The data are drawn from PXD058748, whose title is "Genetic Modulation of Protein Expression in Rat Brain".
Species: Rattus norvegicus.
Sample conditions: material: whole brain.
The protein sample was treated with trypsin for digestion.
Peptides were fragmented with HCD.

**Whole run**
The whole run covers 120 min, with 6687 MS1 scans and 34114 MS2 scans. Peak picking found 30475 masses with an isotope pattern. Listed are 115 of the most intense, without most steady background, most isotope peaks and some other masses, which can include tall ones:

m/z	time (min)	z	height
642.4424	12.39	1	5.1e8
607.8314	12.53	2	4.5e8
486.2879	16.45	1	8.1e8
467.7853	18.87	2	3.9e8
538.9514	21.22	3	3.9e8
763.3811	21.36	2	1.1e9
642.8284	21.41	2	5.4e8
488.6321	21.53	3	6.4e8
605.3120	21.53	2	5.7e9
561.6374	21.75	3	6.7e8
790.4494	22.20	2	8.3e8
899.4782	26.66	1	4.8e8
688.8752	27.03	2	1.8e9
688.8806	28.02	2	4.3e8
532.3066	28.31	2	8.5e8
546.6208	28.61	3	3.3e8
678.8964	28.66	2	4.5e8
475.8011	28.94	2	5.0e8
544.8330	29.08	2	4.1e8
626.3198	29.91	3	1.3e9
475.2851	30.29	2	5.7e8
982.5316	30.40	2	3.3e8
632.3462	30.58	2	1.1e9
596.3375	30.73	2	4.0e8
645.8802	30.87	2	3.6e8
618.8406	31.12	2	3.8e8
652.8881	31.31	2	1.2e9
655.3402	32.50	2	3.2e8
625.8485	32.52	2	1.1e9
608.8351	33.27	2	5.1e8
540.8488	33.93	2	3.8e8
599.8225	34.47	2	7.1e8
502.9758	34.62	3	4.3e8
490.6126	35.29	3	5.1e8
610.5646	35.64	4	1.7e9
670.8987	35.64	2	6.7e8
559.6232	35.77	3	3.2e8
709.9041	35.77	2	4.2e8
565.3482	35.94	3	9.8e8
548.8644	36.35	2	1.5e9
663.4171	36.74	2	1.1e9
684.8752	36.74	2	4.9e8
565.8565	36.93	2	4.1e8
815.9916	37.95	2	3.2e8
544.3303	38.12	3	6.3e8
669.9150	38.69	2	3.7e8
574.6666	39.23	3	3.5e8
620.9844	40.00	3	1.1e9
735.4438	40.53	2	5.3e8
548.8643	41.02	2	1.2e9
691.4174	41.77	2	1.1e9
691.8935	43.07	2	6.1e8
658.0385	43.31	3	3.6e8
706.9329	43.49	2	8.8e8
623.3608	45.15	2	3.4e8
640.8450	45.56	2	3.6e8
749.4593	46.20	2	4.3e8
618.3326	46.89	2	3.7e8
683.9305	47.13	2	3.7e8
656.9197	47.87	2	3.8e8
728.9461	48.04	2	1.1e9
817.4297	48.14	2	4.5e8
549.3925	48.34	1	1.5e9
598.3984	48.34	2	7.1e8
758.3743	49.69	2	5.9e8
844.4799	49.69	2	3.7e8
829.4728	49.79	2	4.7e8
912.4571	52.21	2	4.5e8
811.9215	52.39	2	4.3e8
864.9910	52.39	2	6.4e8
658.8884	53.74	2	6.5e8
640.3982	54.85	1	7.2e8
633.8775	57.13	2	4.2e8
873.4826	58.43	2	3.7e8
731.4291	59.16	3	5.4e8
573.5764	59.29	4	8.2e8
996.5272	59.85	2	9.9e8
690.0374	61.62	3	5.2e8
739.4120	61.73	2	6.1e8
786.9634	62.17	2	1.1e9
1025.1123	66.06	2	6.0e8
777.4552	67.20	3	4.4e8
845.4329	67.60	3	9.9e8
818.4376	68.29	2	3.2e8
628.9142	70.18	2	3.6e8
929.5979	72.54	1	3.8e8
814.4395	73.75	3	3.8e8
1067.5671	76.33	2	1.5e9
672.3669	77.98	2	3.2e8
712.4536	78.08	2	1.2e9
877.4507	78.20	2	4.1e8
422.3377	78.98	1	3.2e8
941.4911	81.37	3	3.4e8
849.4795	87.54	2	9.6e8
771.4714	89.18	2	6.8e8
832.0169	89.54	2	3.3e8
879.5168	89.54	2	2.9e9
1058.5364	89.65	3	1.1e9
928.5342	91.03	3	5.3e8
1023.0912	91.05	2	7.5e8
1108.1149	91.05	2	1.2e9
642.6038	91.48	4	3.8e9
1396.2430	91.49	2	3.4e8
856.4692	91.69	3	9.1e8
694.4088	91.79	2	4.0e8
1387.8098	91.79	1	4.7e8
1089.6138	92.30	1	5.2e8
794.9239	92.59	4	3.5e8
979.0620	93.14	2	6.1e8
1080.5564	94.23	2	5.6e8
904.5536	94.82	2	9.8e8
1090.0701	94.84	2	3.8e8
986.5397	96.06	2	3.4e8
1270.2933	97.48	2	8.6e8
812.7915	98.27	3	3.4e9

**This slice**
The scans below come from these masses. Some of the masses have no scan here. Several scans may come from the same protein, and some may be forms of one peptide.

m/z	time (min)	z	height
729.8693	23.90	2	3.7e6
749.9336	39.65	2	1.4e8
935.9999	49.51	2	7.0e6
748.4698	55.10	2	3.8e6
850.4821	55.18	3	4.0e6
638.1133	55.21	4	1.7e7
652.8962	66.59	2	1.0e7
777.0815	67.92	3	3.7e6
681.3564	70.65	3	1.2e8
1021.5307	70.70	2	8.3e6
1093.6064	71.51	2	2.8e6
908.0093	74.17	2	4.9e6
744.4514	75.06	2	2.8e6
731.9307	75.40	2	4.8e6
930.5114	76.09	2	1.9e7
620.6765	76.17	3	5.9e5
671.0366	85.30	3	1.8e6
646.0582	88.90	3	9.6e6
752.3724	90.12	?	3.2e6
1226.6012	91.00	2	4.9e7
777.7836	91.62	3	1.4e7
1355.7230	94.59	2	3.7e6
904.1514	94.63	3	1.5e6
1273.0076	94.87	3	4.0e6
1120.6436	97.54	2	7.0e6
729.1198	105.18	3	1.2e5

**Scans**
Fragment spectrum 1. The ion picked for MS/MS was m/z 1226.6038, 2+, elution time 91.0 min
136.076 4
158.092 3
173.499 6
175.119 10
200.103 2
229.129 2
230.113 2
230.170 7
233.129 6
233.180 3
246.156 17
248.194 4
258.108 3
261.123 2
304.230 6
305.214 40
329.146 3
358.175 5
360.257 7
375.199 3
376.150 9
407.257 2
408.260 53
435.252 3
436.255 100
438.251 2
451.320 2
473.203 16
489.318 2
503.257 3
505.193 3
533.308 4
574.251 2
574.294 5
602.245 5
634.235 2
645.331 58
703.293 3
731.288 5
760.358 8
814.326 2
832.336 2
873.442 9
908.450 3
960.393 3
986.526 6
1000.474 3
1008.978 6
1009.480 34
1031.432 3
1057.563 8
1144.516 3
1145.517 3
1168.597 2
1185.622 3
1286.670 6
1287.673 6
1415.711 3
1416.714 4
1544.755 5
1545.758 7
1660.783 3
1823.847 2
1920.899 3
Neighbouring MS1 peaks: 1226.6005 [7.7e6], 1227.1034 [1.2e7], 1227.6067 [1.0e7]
What it could be:
  (tmtpro)-MPPYDEETQAIIDAAQEAR [0.99]
Annotation:
175.119 y1
246.156 y2
375.199 y3
503.257 y4
574.294 y5
645.331 y6
760.358 y7
873.442 y8
986.526 y9
1057.563 y10
1185.622 y11
1286.670 y12
1415.711 y13
1544.755 y14
1008.978 y18^2
436.255 b1
533.308 b2
908.450 b5
158.092 y1-NH3
229.129 y2-NH3
358.175 y3-NH3
1168.597 y11-NH3
1000.474 y18-NH3^2
408.260 a1
200.103 int(QA)
230.113 int(TQ)
233.129 int(PY-CO)
258.108 int(QE)
261.123 int(PY)
329.146 int(AQE)
376.150 int(PYD)
473.203 int(PPYD)
505.193 int(PYDE)
602.245 int(PPYDE)
634.235 int(PYDEE)
731.288 int(PPYDEE)
136.076 immonium Y
305.214 tag ion
1287.673 y12 13C
1416.714 y13 13C
1545.758 y14 13C

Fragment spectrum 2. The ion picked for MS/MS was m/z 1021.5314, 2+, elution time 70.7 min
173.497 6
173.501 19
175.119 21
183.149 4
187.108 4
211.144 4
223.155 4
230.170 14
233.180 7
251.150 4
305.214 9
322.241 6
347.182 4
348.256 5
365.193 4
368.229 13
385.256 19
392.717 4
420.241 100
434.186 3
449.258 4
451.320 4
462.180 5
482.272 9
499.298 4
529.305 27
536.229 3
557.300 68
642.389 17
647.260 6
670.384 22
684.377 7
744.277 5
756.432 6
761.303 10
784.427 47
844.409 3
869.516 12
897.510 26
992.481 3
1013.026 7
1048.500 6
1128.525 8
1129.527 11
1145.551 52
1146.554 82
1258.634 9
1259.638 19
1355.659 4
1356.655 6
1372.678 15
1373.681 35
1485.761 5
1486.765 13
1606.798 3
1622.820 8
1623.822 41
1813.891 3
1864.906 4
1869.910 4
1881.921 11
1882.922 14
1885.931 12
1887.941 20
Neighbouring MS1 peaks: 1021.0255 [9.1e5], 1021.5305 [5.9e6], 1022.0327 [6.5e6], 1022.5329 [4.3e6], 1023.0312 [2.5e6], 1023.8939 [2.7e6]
What it could be:
  (tmtpro)-DHINLPGFC(cam)GQNPLR [0.99]
Annotation:
175.119 y1
385.256 y3
499.298 y4
684.377 y6
844.409 y7
1048.500 y9
1145.551 y10
1258.634 y11
1372.678 y12
1485.761 y13
1622.820 y14
420.241 b1
557.300 b2
670.384 b3
784.427 b4
897.510 b5
368.229 y3-NH3
482.272 y4-NH3
1128.525 y10-NH3
1355.659 y12-NH3
529.305 a2
642.389 a3
756.432 a4
869.516 a5
1013.026 precursor-NH3^2
183.149 int(LP-CO)
211.144 int(LP)
223.155 int(HI-CO)
251.150 int(HI)
365.193 int(HIN)
462.180 int(PGFC(cam))
647.260 int(PGFC(cam)GQ)
305.214 tag ion
1129.527 y10-NH3 13C
1356.655 y12-NH3 13C

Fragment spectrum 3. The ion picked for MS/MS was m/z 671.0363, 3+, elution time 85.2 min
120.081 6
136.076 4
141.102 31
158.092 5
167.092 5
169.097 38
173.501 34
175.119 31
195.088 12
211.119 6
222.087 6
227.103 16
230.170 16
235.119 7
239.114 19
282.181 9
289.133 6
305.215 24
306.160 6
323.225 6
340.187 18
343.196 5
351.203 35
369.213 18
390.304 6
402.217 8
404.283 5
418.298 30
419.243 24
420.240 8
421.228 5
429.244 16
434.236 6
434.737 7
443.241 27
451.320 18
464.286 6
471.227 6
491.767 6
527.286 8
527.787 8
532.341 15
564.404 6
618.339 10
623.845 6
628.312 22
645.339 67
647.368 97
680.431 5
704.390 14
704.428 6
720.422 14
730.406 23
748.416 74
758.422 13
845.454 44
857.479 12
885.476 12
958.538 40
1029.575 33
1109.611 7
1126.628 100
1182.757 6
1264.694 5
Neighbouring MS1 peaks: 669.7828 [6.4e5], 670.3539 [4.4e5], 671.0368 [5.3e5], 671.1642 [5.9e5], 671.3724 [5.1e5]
What it could be:
  (tmtpro)-LNDTHPALSIPELMR [0.99]
Annotation:
175.119 y1
306.160 y2
419.243 y3
645.339 y5
758.422 y6
845.454 y7
958.538 y8
1029.575 y9
1126.628 y10
418.298 b1
532.341 b2
647.368 b3
748.416 b4
885.476 b5
443.241 b5^2
491.767 b6^2
527.286 b7^2
158.092 y1-NH3
289.133 y2-NH3
402.217 y3-NH3
628.312 y5-NH3
1109.611 y10-NH3
730.406 b4-H2O
434.236 b5-H2O^2
618.339 b9-H2O^2
390.304 a1
720.422 a4
857.479 a5
141.102 int(PA-CO)
169.097 int(PA)
211.119 int(TH-CO)
227.103 int(PE)
235.119 int(HP)
239.114 int(TH)
282.181 int(PAL)
340.187 int(IPE)
369.213 int(PALS)
471.227 int(PELM)
305.215 tag ion
527.787 b7^2 13C

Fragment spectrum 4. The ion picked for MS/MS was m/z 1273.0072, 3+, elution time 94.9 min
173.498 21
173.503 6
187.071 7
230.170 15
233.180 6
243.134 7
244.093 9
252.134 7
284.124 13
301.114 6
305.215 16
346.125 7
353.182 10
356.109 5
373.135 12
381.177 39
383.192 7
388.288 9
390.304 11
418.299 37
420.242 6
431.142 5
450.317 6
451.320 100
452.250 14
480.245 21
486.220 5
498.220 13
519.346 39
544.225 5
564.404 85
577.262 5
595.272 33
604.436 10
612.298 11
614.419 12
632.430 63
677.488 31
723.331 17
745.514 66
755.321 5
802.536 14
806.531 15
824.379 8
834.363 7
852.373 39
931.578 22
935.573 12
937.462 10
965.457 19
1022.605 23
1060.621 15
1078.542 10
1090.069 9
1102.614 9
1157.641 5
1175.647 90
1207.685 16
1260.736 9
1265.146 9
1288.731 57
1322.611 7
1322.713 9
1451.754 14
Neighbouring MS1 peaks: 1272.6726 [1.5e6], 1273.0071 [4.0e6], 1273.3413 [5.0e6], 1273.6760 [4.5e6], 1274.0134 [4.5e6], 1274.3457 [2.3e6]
What it could be:
  (tmtpro)-LTIIGEEDLPPGEVDQELIEDGQSEEILK(tmtpro) [0.99]
Annotation:
451.320 y1
564.404 y2
677.488 y3
806.531 y4
935.573 y5
1022.605 y6
1207.685 y8
1322.713 y9
1451.754 y10
1265.146 y20^2
418.299 b1
519.346 b2
632.430 b3
745.514 b4
802.536 b5
931.578 b6
1060.621 b7
1175.647 b8
1288.731 b9
614.419 b3-H2O
1157.641 b8-H2O
390.304 a1
604.436 a3
1260.736 a9
187.071 int(GE)
243.134 int(EL)
244.093 int(DQ)
252.134 int(PPG)
284.124 int(PGE)
301.114 int(DGQ)
346.125 int(SEE)
373.135 int(DQE)
381.177 int(PPGE)
383.192 int(PGEV)
431.142 int(GEED)
480.245 int(PPGEV)
486.220 int(DQEL)
498.220 int(PGEVD)
595.272 int(PPGEVD)
305.215 tag ion

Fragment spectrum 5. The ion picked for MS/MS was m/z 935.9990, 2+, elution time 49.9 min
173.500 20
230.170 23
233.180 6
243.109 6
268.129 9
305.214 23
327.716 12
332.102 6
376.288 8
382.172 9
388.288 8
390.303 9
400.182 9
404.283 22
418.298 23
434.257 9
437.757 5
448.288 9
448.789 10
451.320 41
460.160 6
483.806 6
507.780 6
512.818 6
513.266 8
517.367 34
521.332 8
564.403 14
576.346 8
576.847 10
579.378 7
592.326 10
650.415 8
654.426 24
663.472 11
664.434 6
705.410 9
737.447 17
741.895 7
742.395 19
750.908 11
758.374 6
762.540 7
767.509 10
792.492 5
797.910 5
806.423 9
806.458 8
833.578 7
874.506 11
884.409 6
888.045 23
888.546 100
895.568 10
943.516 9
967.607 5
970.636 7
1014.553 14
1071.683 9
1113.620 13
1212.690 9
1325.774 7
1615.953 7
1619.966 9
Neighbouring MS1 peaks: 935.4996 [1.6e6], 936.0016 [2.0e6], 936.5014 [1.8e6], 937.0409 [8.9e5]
What it could be:
  (ac)-AATNLENQLHSAQK(tmtpro) [0.99]
Annotation:
451.320 y1
579.378 y2
650.415 y3
737.447 y4
874.506 y5
400.182 b4
513.266 b5
884.409 b8
268.129 b3-H2O
382.172 b4-H2O
305.214 tag ion

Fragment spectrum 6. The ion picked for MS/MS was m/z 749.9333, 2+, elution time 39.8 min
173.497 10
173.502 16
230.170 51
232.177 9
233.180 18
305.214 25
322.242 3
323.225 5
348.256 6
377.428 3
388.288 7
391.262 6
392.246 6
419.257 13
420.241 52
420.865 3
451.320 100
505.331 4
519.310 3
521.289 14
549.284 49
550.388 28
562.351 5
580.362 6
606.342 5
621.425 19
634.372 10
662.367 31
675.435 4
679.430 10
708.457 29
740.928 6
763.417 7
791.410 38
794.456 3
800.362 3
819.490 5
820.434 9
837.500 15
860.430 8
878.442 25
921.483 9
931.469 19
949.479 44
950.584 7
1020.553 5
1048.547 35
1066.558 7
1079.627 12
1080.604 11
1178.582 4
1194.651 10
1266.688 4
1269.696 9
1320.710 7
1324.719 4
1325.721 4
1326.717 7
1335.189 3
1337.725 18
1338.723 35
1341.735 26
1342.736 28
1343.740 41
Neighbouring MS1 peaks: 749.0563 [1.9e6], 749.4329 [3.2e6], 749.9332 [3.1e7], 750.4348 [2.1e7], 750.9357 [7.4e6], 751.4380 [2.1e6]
What it could be:
  (tmtpro)-DEIESAVK(tmtpro) [0.99]
Annotation:
451.320 y1
550.388 y2
621.425 y3
708.457 y4
837.500 y5
419.257 y5^2
950.584 y6
1079.627 y7
420.241 b1
549.284 b2
662.367 b3
791.410 b4
878.442 b5
949.479 b6
1048.547 b7
819.490 y5-H2O
860.430 b5-H2O
931.469 b6-H2O
392.246 a1
521.289 a2
634.372 a3
763.417 a4
921.483 a6
1020.553 a7
740.928 precursor-H2O^2
305.214 tag ion

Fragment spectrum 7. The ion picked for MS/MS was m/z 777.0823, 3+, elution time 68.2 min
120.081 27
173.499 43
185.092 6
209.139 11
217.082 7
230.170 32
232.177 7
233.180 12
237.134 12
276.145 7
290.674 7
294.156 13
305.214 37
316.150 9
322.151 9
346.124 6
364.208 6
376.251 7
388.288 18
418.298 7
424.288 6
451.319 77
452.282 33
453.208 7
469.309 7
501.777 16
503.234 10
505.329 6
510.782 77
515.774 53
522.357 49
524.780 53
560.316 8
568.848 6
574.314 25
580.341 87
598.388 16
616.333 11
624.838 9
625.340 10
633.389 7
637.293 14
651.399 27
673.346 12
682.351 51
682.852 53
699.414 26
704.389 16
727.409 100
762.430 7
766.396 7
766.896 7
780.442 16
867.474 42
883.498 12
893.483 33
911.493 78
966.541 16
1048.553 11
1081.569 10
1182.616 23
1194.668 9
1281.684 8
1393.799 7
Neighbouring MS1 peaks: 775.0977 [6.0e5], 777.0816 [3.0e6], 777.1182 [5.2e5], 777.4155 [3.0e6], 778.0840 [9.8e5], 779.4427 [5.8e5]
What it could be:
  (tmtpro)-FQFPSHVTDVSEEAK(tmtpro) [0.99]
Annotation:
451.319 y1
522.357 y2
651.399 y3
780.442 y4
867.474 y5
966.541 y6
1081.569 y7
1182.616 y8
1281.684 y9
452.282 b1
580.341 b2
727.409 b3
911.493 b5
1048.553 b6
524.780 b6^2
574.314 b7^2
624.838 b8^2
682.351 b9^2
505.329 y2-NH3
633.389 y3-H2O
762.430 y4-H2O
893.483 b5-H2O
515.774 b6-H2O^2
673.346 b9-H2O^2
766.396 b11-H2O^2
424.288 a1
699.414 a3
883.498 a5
185.092 int(PS)
209.139 int(HV-CO)
217.082 int(TD)
237.134 int(HV)
316.150 int(VTD)
322.151 int(PSH)
346.124 int(SEE)
453.208 int(HVTD)
637.293 int(PSHVTD)
120.081 immonium F
305.214 tag ion
625.340 b8^2 13C
682.852 b9^2 13C
766.896 b11-H2O^2 13C

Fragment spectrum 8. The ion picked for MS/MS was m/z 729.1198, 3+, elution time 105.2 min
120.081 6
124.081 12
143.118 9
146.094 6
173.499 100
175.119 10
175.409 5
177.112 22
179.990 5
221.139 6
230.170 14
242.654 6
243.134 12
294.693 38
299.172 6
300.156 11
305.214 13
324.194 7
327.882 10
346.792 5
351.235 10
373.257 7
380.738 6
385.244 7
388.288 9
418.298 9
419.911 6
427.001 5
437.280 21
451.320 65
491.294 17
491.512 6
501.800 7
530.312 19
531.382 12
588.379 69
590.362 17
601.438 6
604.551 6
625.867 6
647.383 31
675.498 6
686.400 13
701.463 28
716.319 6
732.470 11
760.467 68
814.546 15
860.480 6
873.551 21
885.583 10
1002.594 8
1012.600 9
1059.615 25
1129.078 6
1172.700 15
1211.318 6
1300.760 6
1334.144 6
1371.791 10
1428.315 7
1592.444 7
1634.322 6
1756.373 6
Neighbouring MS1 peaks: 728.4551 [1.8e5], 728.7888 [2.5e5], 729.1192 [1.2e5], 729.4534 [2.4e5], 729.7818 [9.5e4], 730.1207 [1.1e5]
What it could be:
  (tmtpro)-WVGILEGLQAILHK(tmtpro) [0.90]
Annotation:
451.320 y1
588.379 y2
294.693 y2^2
701.463 y3
351.235 y3^2
814.546 y4
885.583 y5
491.294 b1
590.362 b2
647.383 b3
760.467 b4
873.551 b5
1002.594 b6
1059.615 b7
1172.700 b8
1300.760 b9
1371.791 b10
732.470 a4
243.134 int(LE)
299.172 int(GLQ)
300.156 int(LEG)
305.214 tag ion

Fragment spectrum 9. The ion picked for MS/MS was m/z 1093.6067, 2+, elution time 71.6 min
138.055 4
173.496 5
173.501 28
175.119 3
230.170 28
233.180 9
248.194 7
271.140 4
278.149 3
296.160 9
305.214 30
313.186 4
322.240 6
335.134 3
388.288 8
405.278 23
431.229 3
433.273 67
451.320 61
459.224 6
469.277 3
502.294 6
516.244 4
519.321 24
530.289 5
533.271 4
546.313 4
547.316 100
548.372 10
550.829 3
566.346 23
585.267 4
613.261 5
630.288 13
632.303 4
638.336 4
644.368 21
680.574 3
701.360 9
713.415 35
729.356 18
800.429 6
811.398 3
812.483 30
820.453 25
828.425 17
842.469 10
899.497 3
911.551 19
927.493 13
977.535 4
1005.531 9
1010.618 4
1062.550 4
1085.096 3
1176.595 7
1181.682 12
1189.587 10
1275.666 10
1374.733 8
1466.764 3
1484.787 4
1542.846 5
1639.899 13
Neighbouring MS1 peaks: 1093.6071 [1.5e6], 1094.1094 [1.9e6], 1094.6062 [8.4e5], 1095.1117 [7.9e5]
What it could be:
  (tmtpro)-QNPPTYGNVVVFDK(tmtpro) [0.99]
Annotation:
451.320 y1
566.346 y2
713.415 y3
812.483 y4
911.551 y5
1010.618 y6
1181.682 y8
1542.846 y11
1639.899 y12
820.453 y12^2
433.273 b1
547.316 b2
644.368 b3
842.469 b5
1005.531 b6
1062.550 b7
1176.595 b8
1275.666 b9
1374.733 b10
530.289 b2-NH3
405.278 a1
519.321 a2
977.535 a6
1085.096 precursor-NH3^2
271.140 int(GNV)
278.149 int(PPT-H2O)
296.160 int(PPT)
313.186 int(NVV)
335.134 int(YGN)
459.224 int(PPTY)
516.244 int(PPTYG)
630.288 int(PPTYGN)
632.303 int(PTYGNV)
305.214 tag ion

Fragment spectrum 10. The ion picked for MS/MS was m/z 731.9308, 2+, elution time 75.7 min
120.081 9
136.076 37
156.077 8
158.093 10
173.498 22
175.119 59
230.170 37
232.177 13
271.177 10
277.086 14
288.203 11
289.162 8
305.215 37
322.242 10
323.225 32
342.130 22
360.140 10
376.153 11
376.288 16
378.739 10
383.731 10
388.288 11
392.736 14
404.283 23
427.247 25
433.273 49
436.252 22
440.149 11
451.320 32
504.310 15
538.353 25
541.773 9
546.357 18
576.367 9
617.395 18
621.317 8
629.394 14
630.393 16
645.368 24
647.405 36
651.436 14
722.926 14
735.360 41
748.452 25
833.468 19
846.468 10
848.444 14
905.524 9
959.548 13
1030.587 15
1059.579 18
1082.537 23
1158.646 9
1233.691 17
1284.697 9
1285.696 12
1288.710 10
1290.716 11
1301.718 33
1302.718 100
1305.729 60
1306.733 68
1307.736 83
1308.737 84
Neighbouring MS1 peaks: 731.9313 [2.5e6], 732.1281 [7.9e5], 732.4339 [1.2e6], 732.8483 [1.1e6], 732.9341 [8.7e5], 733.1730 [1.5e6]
What it could be:
  (tmtpro)-QALSEVTAALR [0.99]
Annotation:
175.119 y1
288.203 y2
630.393 y6
846.468 y8
959.548 y9
1030.587 y10
433.273 b1
504.310 b2
617.395 b3
833.468 b5
158.093 y1-NH3
271.177 y2-NH3
722.926 precursor-H2O^2
305.215 tag ion

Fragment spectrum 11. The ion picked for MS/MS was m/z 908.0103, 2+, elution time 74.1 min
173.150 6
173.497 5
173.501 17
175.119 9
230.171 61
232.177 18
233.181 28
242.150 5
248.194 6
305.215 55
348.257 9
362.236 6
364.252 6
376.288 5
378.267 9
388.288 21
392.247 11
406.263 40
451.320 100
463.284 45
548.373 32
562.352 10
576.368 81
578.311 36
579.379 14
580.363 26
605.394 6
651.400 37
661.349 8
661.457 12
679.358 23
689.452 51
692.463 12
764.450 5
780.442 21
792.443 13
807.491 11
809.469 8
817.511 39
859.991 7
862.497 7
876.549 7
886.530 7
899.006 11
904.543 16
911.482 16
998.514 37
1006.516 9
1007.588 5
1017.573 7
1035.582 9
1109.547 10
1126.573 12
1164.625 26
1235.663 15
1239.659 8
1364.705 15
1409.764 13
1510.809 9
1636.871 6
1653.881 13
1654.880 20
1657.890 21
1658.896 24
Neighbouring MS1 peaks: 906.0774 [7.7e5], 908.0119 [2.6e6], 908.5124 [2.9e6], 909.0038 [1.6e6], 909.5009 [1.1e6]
What it could be:
  (tmtpro)-TGLLQSMEAEK(tmtpro) [0.99]
Annotation:
451.320 y1
580.363 y2
651.400 y3
780.442 y4
911.482 y5
998.514 y6
1126.573 y7
1239.659 y8
1409.764 y10
406.263 b1
463.284 b2
576.368 b3
689.452 b4
817.511 b5
904.543 b6
1035.582 b7
1164.625 b8
1235.663 b9
1364.705 b10
562.352 y2-H2O
1109.547 y7-NH3
886.530 b6-H2O
1017.573 b7-H2O
378.267 a1
548.373 a3
661.457 a4
876.549 a6
1007.588 a7
899.006 precursor-H2O^2
242.150 int(LQ)
305.215 tag ion

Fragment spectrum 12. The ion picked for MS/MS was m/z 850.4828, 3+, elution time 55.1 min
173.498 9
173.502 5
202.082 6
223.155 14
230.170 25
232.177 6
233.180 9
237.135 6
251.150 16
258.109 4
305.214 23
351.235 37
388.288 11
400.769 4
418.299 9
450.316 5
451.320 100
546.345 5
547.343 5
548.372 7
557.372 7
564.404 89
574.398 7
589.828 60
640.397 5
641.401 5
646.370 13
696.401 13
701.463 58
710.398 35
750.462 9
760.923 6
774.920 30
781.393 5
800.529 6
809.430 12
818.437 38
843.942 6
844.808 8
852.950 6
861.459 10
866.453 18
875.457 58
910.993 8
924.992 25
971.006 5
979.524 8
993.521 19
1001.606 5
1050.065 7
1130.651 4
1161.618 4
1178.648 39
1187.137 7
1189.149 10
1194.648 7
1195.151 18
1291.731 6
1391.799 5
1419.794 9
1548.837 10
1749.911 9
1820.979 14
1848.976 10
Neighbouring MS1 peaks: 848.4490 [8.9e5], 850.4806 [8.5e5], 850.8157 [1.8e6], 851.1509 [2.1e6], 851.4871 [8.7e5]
What it could be:
  (tmtpro)-LRPQTYDLQESNVHLK(tmtpro) [0.99]
Annotation:
451.320 y1
564.404 y2
701.463 y3
351.235 y3^2
800.529 y4
400.769 y4^2
1001.606 y6
1130.651 y7
418.299 b1
574.398 b2
1178.648 b7
589.828 b7^2
1291.731 b8
646.370 b8^2
1419.794 b9
710.398 b9^2
1548.837 b10
774.920 b10^2
818.437 b11^2
1749.911 b12
875.457 b12^2
1848.976 b13
924.992 b13^2
993.521 b14^2
1050.065 b15^2
979.524 y14-H2O^2
557.372 b2-NH3
1161.618 b7-NH3
809.430 b11-H2O^2
866.453 b12-H2O^2
1391.799 a9
1820.979 a13
844.808 precursor-NH3^3
202.082 int(SN)
223.155 int(HL-CO)
237.135 int(VH)
251.150 int(HL)
258.109 int(QE)
305.214 tag ion

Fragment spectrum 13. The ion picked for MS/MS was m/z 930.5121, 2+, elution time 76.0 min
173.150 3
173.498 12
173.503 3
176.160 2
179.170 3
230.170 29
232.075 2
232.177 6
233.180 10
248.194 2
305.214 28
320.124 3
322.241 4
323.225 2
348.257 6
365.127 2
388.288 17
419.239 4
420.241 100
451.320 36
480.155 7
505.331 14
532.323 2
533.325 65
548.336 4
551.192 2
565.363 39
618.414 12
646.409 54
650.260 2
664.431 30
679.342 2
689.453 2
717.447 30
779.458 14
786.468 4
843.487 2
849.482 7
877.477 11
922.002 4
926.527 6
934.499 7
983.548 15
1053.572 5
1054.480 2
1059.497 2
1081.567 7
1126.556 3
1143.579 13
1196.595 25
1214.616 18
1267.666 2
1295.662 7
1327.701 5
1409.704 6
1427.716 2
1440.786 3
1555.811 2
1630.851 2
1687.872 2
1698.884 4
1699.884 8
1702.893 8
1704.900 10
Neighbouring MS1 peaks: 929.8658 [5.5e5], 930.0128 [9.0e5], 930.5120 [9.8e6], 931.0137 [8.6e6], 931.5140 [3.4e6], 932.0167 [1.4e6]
What it could be:
  (tmtpro)-DIIAC(cam)GFDVNK(tmtpro) [0.99]
Annotation:
451.320 y1
565.363 y2
664.431 y3
779.458 y4
926.527 y5
983.548 y6
1143.579 y7
1214.616 y8
1327.701 y9
1440.786 y10
420.241 b1
533.325 b2
646.409 b3
717.447 b4
877.477 b5
934.499 b6
1081.567 b7
1196.595 b8
1295.662 b9
1409.704 b10
548.336 y2-NH3
1126.556 y7-NH3
505.331 a2
618.414 a3
689.453 a4
849.482 a5
1053.572 a7
1267.666 a9
922.002 precursor-NH3^2
232.075 int(AC(cam))
320.124 int(GFD)
365.127 int(C(cam)GF)
480.155 int(C(cam)GFD)
305.214 tag ion

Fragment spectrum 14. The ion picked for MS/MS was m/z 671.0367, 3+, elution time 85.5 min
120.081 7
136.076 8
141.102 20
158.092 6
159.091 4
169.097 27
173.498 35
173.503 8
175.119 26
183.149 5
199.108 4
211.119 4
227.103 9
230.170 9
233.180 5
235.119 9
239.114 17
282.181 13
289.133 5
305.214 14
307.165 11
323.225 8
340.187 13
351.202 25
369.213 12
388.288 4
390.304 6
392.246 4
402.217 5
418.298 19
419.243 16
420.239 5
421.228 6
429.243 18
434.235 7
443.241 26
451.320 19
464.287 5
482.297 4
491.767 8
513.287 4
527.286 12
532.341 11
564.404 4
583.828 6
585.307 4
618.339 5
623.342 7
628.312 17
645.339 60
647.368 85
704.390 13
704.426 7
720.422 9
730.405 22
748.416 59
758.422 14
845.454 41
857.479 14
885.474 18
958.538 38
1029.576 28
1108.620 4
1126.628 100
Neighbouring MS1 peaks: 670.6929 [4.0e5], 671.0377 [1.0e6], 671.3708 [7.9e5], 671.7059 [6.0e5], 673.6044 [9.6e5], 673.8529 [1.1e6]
Same precursor as scan 3 and at about the same time. Recurring here: that scan's y1, y3, y5, y6, y7, y8, y9 and y10.
What it could be:
  (tmtpro)-LNDTHPALSIPELMR [0.99]
Annotation:
175.119 y1
419.243 y3
645.339 y5
758.422 y6
845.454 y7
958.538 y8
1029.576 y9
1126.628 y10
418.298 b1
532.341 b2
647.368 b3
748.416 b4
885.474 b5
443.241 b5^2
491.767 b6^2
527.286 b7^2
583.828 b8^2
158.092 y1-NH3
289.133 y2-NH3
402.217 y3-NH3
628.312 y5-NH3
1108.620 y10-H2O
623.342 y11-H2O^2
730.405 b4-H2O
434.235 b5-H2O^2
618.339 b9-H2O^2
390.304 a1
720.422 a4
857.479 a5
141.102 int(PA-CO)
169.097 int(PA)
199.108 int(PE-CO)
211.119 int(TH-CO)
227.103 int(PE)
235.119 int(HP)
239.114 int(TH)
282.181 int(PAL)
340.187 int(IPE)
369.213 int(PALS)
482.297 int(PALSI)
305.214 tag ion

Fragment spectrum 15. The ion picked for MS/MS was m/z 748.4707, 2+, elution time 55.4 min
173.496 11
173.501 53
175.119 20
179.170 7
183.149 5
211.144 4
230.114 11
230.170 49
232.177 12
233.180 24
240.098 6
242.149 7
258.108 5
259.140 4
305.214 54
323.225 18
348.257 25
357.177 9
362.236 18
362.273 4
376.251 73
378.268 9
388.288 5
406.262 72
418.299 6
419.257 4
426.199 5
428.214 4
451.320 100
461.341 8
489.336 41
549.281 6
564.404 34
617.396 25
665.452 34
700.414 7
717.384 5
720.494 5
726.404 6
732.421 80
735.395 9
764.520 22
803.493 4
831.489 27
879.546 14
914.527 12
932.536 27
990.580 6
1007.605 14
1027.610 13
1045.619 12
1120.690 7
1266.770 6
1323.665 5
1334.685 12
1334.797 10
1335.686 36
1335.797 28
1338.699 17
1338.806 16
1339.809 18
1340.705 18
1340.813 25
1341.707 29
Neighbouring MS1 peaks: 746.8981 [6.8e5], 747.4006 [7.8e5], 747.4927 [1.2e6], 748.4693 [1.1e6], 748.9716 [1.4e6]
What it could be:
  (tmtpro)-AIQDVTIK(tmtpro) [0.99]
Annotation:
451.320 y1
564.404 y2
665.452 y3
764.520 y4
879.546 y5
1007.605 y6
1120.690 y7
376.251 b1
489.336 b2
617.396 b3
732.421 b4
831.489 b5
932.536 b6
1045.619 b7
990.580 y6-NH3
914.527 b6-H2O
1027.610 b7-H2O
348.257 a1
461.341 a2
803.493 a5
242.149 int(IQ)
357.177 int(IQD)
305.214 tag ion

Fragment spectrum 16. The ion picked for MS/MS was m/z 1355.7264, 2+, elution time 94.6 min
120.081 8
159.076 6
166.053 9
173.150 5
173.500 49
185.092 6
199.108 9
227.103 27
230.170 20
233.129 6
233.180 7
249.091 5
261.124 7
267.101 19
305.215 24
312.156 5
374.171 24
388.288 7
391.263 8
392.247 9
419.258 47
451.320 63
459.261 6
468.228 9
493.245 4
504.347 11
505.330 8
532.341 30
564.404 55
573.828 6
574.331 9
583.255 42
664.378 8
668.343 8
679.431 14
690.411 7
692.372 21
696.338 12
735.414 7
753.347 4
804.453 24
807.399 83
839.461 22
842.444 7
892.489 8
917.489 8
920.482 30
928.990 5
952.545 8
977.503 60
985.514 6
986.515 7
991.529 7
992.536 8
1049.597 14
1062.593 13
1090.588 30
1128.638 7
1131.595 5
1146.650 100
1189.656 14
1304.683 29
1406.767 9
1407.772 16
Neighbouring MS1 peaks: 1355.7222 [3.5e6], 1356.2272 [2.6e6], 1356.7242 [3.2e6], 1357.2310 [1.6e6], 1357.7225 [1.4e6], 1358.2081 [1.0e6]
What it could be:
  (tmtpro)-NLC(cam)DLGIVDPYPPLC(cam)DIK(tmtpro) [0.99]
Annotation:
451.320 y1
564.404 y2
679.431 y3
839.461 y4
952.545 y5
1049.597 y6
1146.650 y7
1406.767 y9
419.258 b1
532.341 b2
692.372 b3
807.399 b4
920.482 b5
977.503 b6
1090.588 b7
1189.656 b8
1304.683 b9
1128.638 y7-H2O
391.263 a1
504.347 a2
664.378 a3
892.489 a5
1062.593 a7
233.129 int(PY-CO)
261.124 int(PY)
312.156 int(VDP)
468.228 int(PPLC(cam))
583.255 int(PPLC(cam)D)
696.338 int(PPLC(cam)DI)
305.215 tag ion
1407.772 y9 13C

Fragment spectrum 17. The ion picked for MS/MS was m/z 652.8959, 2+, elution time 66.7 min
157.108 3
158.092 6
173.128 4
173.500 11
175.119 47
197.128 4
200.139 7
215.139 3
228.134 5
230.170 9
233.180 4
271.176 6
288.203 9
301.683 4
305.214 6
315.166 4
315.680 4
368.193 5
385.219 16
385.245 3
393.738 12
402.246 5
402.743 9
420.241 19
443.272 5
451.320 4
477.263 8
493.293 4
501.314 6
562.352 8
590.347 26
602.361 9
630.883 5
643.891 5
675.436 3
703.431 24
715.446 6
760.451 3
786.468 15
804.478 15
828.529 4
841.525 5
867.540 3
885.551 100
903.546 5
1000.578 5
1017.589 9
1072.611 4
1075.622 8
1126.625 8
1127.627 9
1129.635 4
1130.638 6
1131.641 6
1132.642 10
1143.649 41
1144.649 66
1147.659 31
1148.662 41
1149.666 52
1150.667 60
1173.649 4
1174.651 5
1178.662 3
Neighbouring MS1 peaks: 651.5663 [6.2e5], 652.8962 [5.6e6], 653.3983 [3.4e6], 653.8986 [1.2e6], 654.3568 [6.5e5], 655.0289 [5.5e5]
What it could be:
  (tmtpro)-DGLLTVNLR [0.99]
Annotation:
175.119 y1
288.203 y2
402.246 y3
501.314 y4
602.361 y5
301.683 y5^2
715.446 y6
828.529 y7
885.551 y8
420.241 b1
477.263 b2
590.347 b3
703.431 b4
804.478 b5
903.546 b6
1017.589 b7
157.108 y1-H2O
158.092 y1-NH3
271.176 y2-NH3
385.219 y3-NH3
867.540 y8-H2O
786.468 b5-H2O
562.352 a3
675.436 a4
643.891 precursor-H2O^2
197.128 int(LT-H2O)
200.139 int(NL-CO)
215.139 int(LT)
228.134 int(NL)
315.166 int(TVN)
385.245 int(GLLT)
305.214 tag ion

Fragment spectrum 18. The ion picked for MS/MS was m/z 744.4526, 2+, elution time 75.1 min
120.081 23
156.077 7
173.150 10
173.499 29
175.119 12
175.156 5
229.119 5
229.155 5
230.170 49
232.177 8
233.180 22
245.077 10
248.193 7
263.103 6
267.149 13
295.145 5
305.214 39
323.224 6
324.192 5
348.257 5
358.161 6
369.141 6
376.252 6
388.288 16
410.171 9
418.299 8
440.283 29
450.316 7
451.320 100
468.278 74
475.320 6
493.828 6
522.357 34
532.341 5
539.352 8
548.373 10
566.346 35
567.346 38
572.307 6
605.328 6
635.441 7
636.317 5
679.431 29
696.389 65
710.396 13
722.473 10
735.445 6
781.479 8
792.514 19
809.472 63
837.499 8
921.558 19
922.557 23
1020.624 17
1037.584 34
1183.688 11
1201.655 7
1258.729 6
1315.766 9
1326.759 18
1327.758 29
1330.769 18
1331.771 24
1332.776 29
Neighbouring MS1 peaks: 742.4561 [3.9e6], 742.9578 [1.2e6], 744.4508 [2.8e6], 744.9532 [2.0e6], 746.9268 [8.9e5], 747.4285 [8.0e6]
What it could be:
  (tmtpro)-YVELLDK(tmtpro) [0.99]
Annotation:
451.320 y1
566.346 y2
679.431 y3
792.514 y4
921.558 y5
1020.624 y6
468.278 b1
567.346 b2
696.389 b3
809.472 b4
922.557 b5
1037.584 b6
440.283 a1
539.352 a2
781.479 a4
735.445 precursor-H2O^2
229.119 int(VE)
305.214 tag ion

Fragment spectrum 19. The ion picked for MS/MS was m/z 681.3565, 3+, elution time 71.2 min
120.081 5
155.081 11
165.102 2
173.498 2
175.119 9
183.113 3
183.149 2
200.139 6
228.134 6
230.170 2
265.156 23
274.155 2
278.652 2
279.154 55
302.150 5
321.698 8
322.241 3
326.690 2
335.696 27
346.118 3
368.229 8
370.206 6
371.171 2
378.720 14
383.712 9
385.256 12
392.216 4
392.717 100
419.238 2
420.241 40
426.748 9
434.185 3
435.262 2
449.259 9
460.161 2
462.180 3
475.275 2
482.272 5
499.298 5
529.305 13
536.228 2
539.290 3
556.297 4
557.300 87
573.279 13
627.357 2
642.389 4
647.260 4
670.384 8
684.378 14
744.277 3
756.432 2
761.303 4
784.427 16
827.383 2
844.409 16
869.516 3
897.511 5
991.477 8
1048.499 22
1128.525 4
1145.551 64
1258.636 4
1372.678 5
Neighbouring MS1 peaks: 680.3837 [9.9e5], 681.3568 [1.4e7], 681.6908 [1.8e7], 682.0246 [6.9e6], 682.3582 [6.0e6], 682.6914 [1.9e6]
The same neutral mass as scan 2, at another charge. The peaks in common include that scan's y3, y4, y6, y7, y9, y10, y11 and y12.
What it could be:
  (tmtpro)-DHINLPGFC(cam)GQNPLR [0.99]
Annotation:
175.119 y1
385.256 y3
499.298 y4
627.357 y5
684.378 y6
844.409 y7
991.477 y8
1048.499 y9
1145.551 y10
573.279 y10^2
1258.636 y11
1372.678 y12
420.241 b1
557.300 b2
279.154 b2^2
670.384 b3
335.696 b3^2
784.427 b4
392.717 b4^2
897.511 b5
449.259 b5^2
368.229 y3-NH3
482.272 y4-NH3
827.383 y7-NH3
1128.525 y10-NH3
539.290 b2-H2O
326.690 b3-H2O^2
383.712 b4-H2O^2
529.305 a2
642.389 a3
756.432 a4
869.516 a5
155.081 int(PG)
200.139 int(IN-CO)
228.134 int(IN)
302.150 int(PGF)
346.118 int(C(cam)GQ)
460.161 int(C(cam)GQN)
462.180 int(PGFC(cam))
647.260 int(PGFC(cam)GQ)
120.081 immonium F

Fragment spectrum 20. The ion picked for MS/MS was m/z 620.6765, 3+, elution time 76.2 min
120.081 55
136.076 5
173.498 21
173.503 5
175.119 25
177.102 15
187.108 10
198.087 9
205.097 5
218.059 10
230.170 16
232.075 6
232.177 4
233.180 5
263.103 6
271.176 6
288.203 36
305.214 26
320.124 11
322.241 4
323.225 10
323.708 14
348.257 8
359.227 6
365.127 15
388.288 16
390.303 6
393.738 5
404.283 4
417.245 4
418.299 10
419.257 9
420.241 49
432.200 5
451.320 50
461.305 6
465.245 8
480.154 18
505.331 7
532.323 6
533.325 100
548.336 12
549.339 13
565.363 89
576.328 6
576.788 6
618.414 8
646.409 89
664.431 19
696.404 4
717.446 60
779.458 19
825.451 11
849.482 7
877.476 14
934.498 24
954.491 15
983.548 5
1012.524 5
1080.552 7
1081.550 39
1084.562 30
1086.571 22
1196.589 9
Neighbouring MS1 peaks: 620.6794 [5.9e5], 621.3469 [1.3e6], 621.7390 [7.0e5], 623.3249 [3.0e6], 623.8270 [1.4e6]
Same neutral mass as scan 13, at another charge and at about the same time. Recurring here: scan 13's b5, b6, b8, y1, y2, y3, y4 and y6.
What it could be:
  (tmtpro)-DIIAC(cam)GFDVNK(tmtpro) [0.99]
Annotation:
451.320 y1
565.363 y2
664.431 y3
779.458 y4
983.548 y6
420.241 b1
533.325 b2
646.409 b3
717.446 b4
877.476 b5
934.498 b6
1196.589 b8
548.336 y2-NH3
505.331 a2
618.414 a3
849.482 a5
177.102 int(GF-CO)
205.097 int(GF)
218.059 int(C(cam)G)
232.075 int(AC(cam))
263.103 int(FD)
320.124 int(GFD)
365.127 int(C(cam)GF)
480.154 int(C(cam)GFD)
120.081 immonium F
305.214 tag ion

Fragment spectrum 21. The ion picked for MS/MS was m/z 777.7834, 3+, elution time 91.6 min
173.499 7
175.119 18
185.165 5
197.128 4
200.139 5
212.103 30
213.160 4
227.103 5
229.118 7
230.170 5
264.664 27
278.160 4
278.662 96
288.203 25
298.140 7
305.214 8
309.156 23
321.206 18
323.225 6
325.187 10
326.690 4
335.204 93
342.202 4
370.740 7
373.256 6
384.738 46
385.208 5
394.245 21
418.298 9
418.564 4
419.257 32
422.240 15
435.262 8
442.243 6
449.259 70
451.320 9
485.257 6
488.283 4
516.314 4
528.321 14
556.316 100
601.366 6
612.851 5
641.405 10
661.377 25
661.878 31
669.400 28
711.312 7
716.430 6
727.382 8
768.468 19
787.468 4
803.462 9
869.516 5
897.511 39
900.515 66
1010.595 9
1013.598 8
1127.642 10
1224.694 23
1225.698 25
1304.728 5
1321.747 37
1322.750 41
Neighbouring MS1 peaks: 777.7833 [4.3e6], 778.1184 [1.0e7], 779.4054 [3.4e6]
What it could be:
  (tmtpro)-NHLVEIPPNLPSSLVELR [0.99]
Annotation:
175.119 y1
288.203 y2
516.314 y4
716.430 y6
803.462 y7
900.515 y8
1013.598 y9
1127.642 y10
1224.694 y11
612.851 y11^2
1321.747 y12
661.377 y12^2
419.257 b1
556.316 b2
278.662 b2^2
669.400 b3
335.204 b3^2
768.468 b4
384.738 b4^2
897.511 b5
449.259 b5^2
1010.595 b6
442.243 y8-NH3^2
1304.728 y12-NH3
326.690 b3-NH3^2
528.321 a2
641.405 a3
869.516 a5
185.165 int(LV-CO)
212.103 int(PN)
213.160 int(LV)
229.118 int(VE)
309.156 int(PPN)
325.187 int(PNL)
342.202 int(LVE)
385.208 int(LPSS)
422.240 int(IPPN)
305.214 tag ion
661.878 y12^2 13C
1225.698 y11 13C
1322.750 y12 13C

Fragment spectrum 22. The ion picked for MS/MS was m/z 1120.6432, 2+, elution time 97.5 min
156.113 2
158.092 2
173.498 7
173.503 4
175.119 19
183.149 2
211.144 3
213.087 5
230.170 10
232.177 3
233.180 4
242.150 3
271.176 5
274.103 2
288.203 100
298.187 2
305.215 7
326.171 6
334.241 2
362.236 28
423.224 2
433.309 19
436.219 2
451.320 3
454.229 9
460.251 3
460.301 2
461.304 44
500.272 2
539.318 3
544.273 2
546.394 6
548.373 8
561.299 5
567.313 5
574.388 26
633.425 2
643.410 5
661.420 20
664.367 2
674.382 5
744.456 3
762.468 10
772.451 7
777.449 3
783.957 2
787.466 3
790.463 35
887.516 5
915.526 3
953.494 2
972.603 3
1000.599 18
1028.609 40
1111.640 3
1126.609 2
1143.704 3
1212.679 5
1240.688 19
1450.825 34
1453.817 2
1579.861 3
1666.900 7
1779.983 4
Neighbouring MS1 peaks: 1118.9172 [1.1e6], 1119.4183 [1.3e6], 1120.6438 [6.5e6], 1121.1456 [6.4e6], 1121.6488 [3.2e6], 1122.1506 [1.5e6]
What it could be:
  (tmtpro)-GVLSEPLPDLQLLTGDIR [0.99]
Annotation:
175.119 y1
288.203 y2
460.251 y4
561.299 y5
674.382 y6
787.466 y7
915.526 y8
1028.609 y9
1240.688 y11
1450.825 y13
1579.861 y14
1666.900 y15
1779.983 y16
362.236 b1
461.304 b2
574.388 b3
661.420 b4
790.463 b5
887.516 b6
1000.599 b7
1212.679 b9
1453.817 b11
158.092 y1-NH3
271.176 y2-NH3
544.273 y5-NH3
1126.609 y10-NH3
643.410 b4-H2O
772.451 b5-H2O
334.241 a1
433.309 a2
546.394 a3
633.425 a4
762.468 a5
972.603 a7
1111.640 precursor-H2O^2
183.149 int(PL-CO)
211.144 int(PL)
213.087 int(PD)
242.150 int(LQ)
274.103 int(TGD)
326.171 int(LPD)
423.224 int(PLPD)
454.229 int(PDLQ)
567.313 int(PDLQL)
664.367 int(PLPDLQ)
305.215 tag ion

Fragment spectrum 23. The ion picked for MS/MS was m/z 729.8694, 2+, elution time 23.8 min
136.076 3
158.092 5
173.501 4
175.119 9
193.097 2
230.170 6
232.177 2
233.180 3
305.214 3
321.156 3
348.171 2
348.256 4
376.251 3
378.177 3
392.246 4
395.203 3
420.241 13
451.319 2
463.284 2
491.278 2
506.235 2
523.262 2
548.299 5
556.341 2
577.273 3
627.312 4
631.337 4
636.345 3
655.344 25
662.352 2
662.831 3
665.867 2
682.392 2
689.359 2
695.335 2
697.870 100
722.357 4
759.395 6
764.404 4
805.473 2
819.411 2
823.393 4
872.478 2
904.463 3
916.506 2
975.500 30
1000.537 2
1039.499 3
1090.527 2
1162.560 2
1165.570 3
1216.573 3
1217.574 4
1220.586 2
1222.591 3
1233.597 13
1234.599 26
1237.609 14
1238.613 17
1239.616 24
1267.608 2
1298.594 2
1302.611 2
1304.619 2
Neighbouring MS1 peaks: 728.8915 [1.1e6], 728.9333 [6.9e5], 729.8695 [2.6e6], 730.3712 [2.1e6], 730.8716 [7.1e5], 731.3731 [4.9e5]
What it could be:
  (tmtpro)-DAGM(ox)QLQGYR [0.99]
Annotation:
175.119 y1
395.203 y3
523.262 y4
636.345 y5
764.404 y6
1039.499 y9
420.241 b1
491.278 b2
548.299 b3
695.335 b4
823.393 b5
158.092 y1-NH3
321.156 y2-NH3
378.177 y3-NH3
506.235 y4-NH3
904.463 y8-CH4SO
975.500 y9-CH4SO
631.337 b4-CH4SO
759.395 b5-CH4SO
872.478 b6-CH4SO
1000.537 b7-CH4SO
392.246 a1
463.284 a2
697.870 precursor-CH4SO^2
136.076 immonium Y
305.214 tag ion

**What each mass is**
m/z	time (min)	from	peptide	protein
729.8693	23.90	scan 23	(tmtpro)-DAGM(ox)QLQGYR	Got2
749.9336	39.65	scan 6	(tmtpro)-DEIESAVK(tmtpro)	Wars1
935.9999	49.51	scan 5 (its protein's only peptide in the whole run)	(ac)-AATNLENQLHSAQK(tmtpro)	Ccdc92 (rests on one peptide)
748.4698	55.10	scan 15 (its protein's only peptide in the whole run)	(tmtpro)-AIQDVTIK(tmtpro)	Rnf214 (rests on one peptide)
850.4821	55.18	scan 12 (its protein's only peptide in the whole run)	(tmtpro)-LRPQTYDLQESNVHLK(tmtpro)	Septin8 (rests on one peptide)
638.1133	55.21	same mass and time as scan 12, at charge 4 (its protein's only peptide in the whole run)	(tmtpro)-LRPQTYDLQESNVHLK(tmtpro)	Septin8 (rests on one peptide)
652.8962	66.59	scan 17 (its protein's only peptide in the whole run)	(tmtpro)-DGLLTVNLR	Plekhb1 (rests on one peptide)
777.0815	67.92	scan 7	(tmtpro)-FQFPSHVTDVSEEAK(tmtpro)	Cdc42bpb
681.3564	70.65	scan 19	(tmtpro)-DHINLPGFC(cam)GQNPLR	Pnp
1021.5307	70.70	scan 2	(tmtpro)-DHINLPGFC(cam)GQNPLR	Pnp
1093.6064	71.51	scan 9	(tmtpro)-QNPPTYGNVVVFDK(tmtpro)	C1qa
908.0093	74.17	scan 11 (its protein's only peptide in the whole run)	(tmtpro)-TGLLQSMEAEK(tmtpro)	Calcoco1 (rests on one peptide)
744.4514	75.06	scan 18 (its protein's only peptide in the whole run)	(tmtpro)-YVELLDK(tmtpro)	Ap1s1 (rests on one peptide)
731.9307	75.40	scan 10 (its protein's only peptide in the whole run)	(tmtpro)-QALSEVTAALR	Stim1 (rests on one peptide)
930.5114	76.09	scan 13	(tmtpro)-DIIAC(cam)GFDVNK(tmtpro)	Wars1
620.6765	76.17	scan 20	(tmtpro)-DIIAC(cam)GFDVNK(tmtpro)	Wars1
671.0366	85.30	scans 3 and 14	(tmtpro)-LNDTHPALSIPELMR	Pygb
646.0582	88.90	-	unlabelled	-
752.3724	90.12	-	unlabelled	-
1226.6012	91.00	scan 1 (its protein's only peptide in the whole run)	(tmtpro)-MPPYDEETQAIIDAAQEAR	Prkcsh (rests on one peptide)
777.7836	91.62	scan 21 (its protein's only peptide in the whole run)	(tmtpro)-NHLVEIPPNLPSSLVELR	Bgn (rests on one peptide)
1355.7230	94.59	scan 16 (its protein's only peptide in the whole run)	(tmtpro)-NLC(cam)DLGIVDPYPPLC(cam)DIK(tmtpro)	Metap2 (rests on one peptide)
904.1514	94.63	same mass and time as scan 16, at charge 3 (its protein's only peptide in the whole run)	(tmtpro)-NLC(cam)DLGIVDPYPPLC(cam)DIK(tmtpro)	Metap2 (rests on one peptide)
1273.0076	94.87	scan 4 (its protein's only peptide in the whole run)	(tmtpro)-LTIIGEEDLPPGEVDQELIEDGQSEEILK(tmtpro)	Bpnt1 (rests on one peptide)
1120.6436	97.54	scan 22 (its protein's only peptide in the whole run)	(tmtpro)-GVLSEPLPDLQLLTGDIR	Astn2 (rests on one peptide)
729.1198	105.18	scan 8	(tmtpro)-WVGILEGLQAILHK(tmtpro)	Cdc42bpb

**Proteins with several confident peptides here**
- Scans 6, 13 and 20: 2 peptides of Tryptophan--tRNA ligase, cytoplasmic (Wars1, Q6P7B0). These scans cover residues 38-45 and 225-235 of its 481 residues.
- Scans 7 and 8: 2 peptides of Serine/threonine-protein kinase MRCK beta (Cdc42bpb, Q7TT49). These scans cover residues 300-314 and 1206-1219 of its 1713 residues.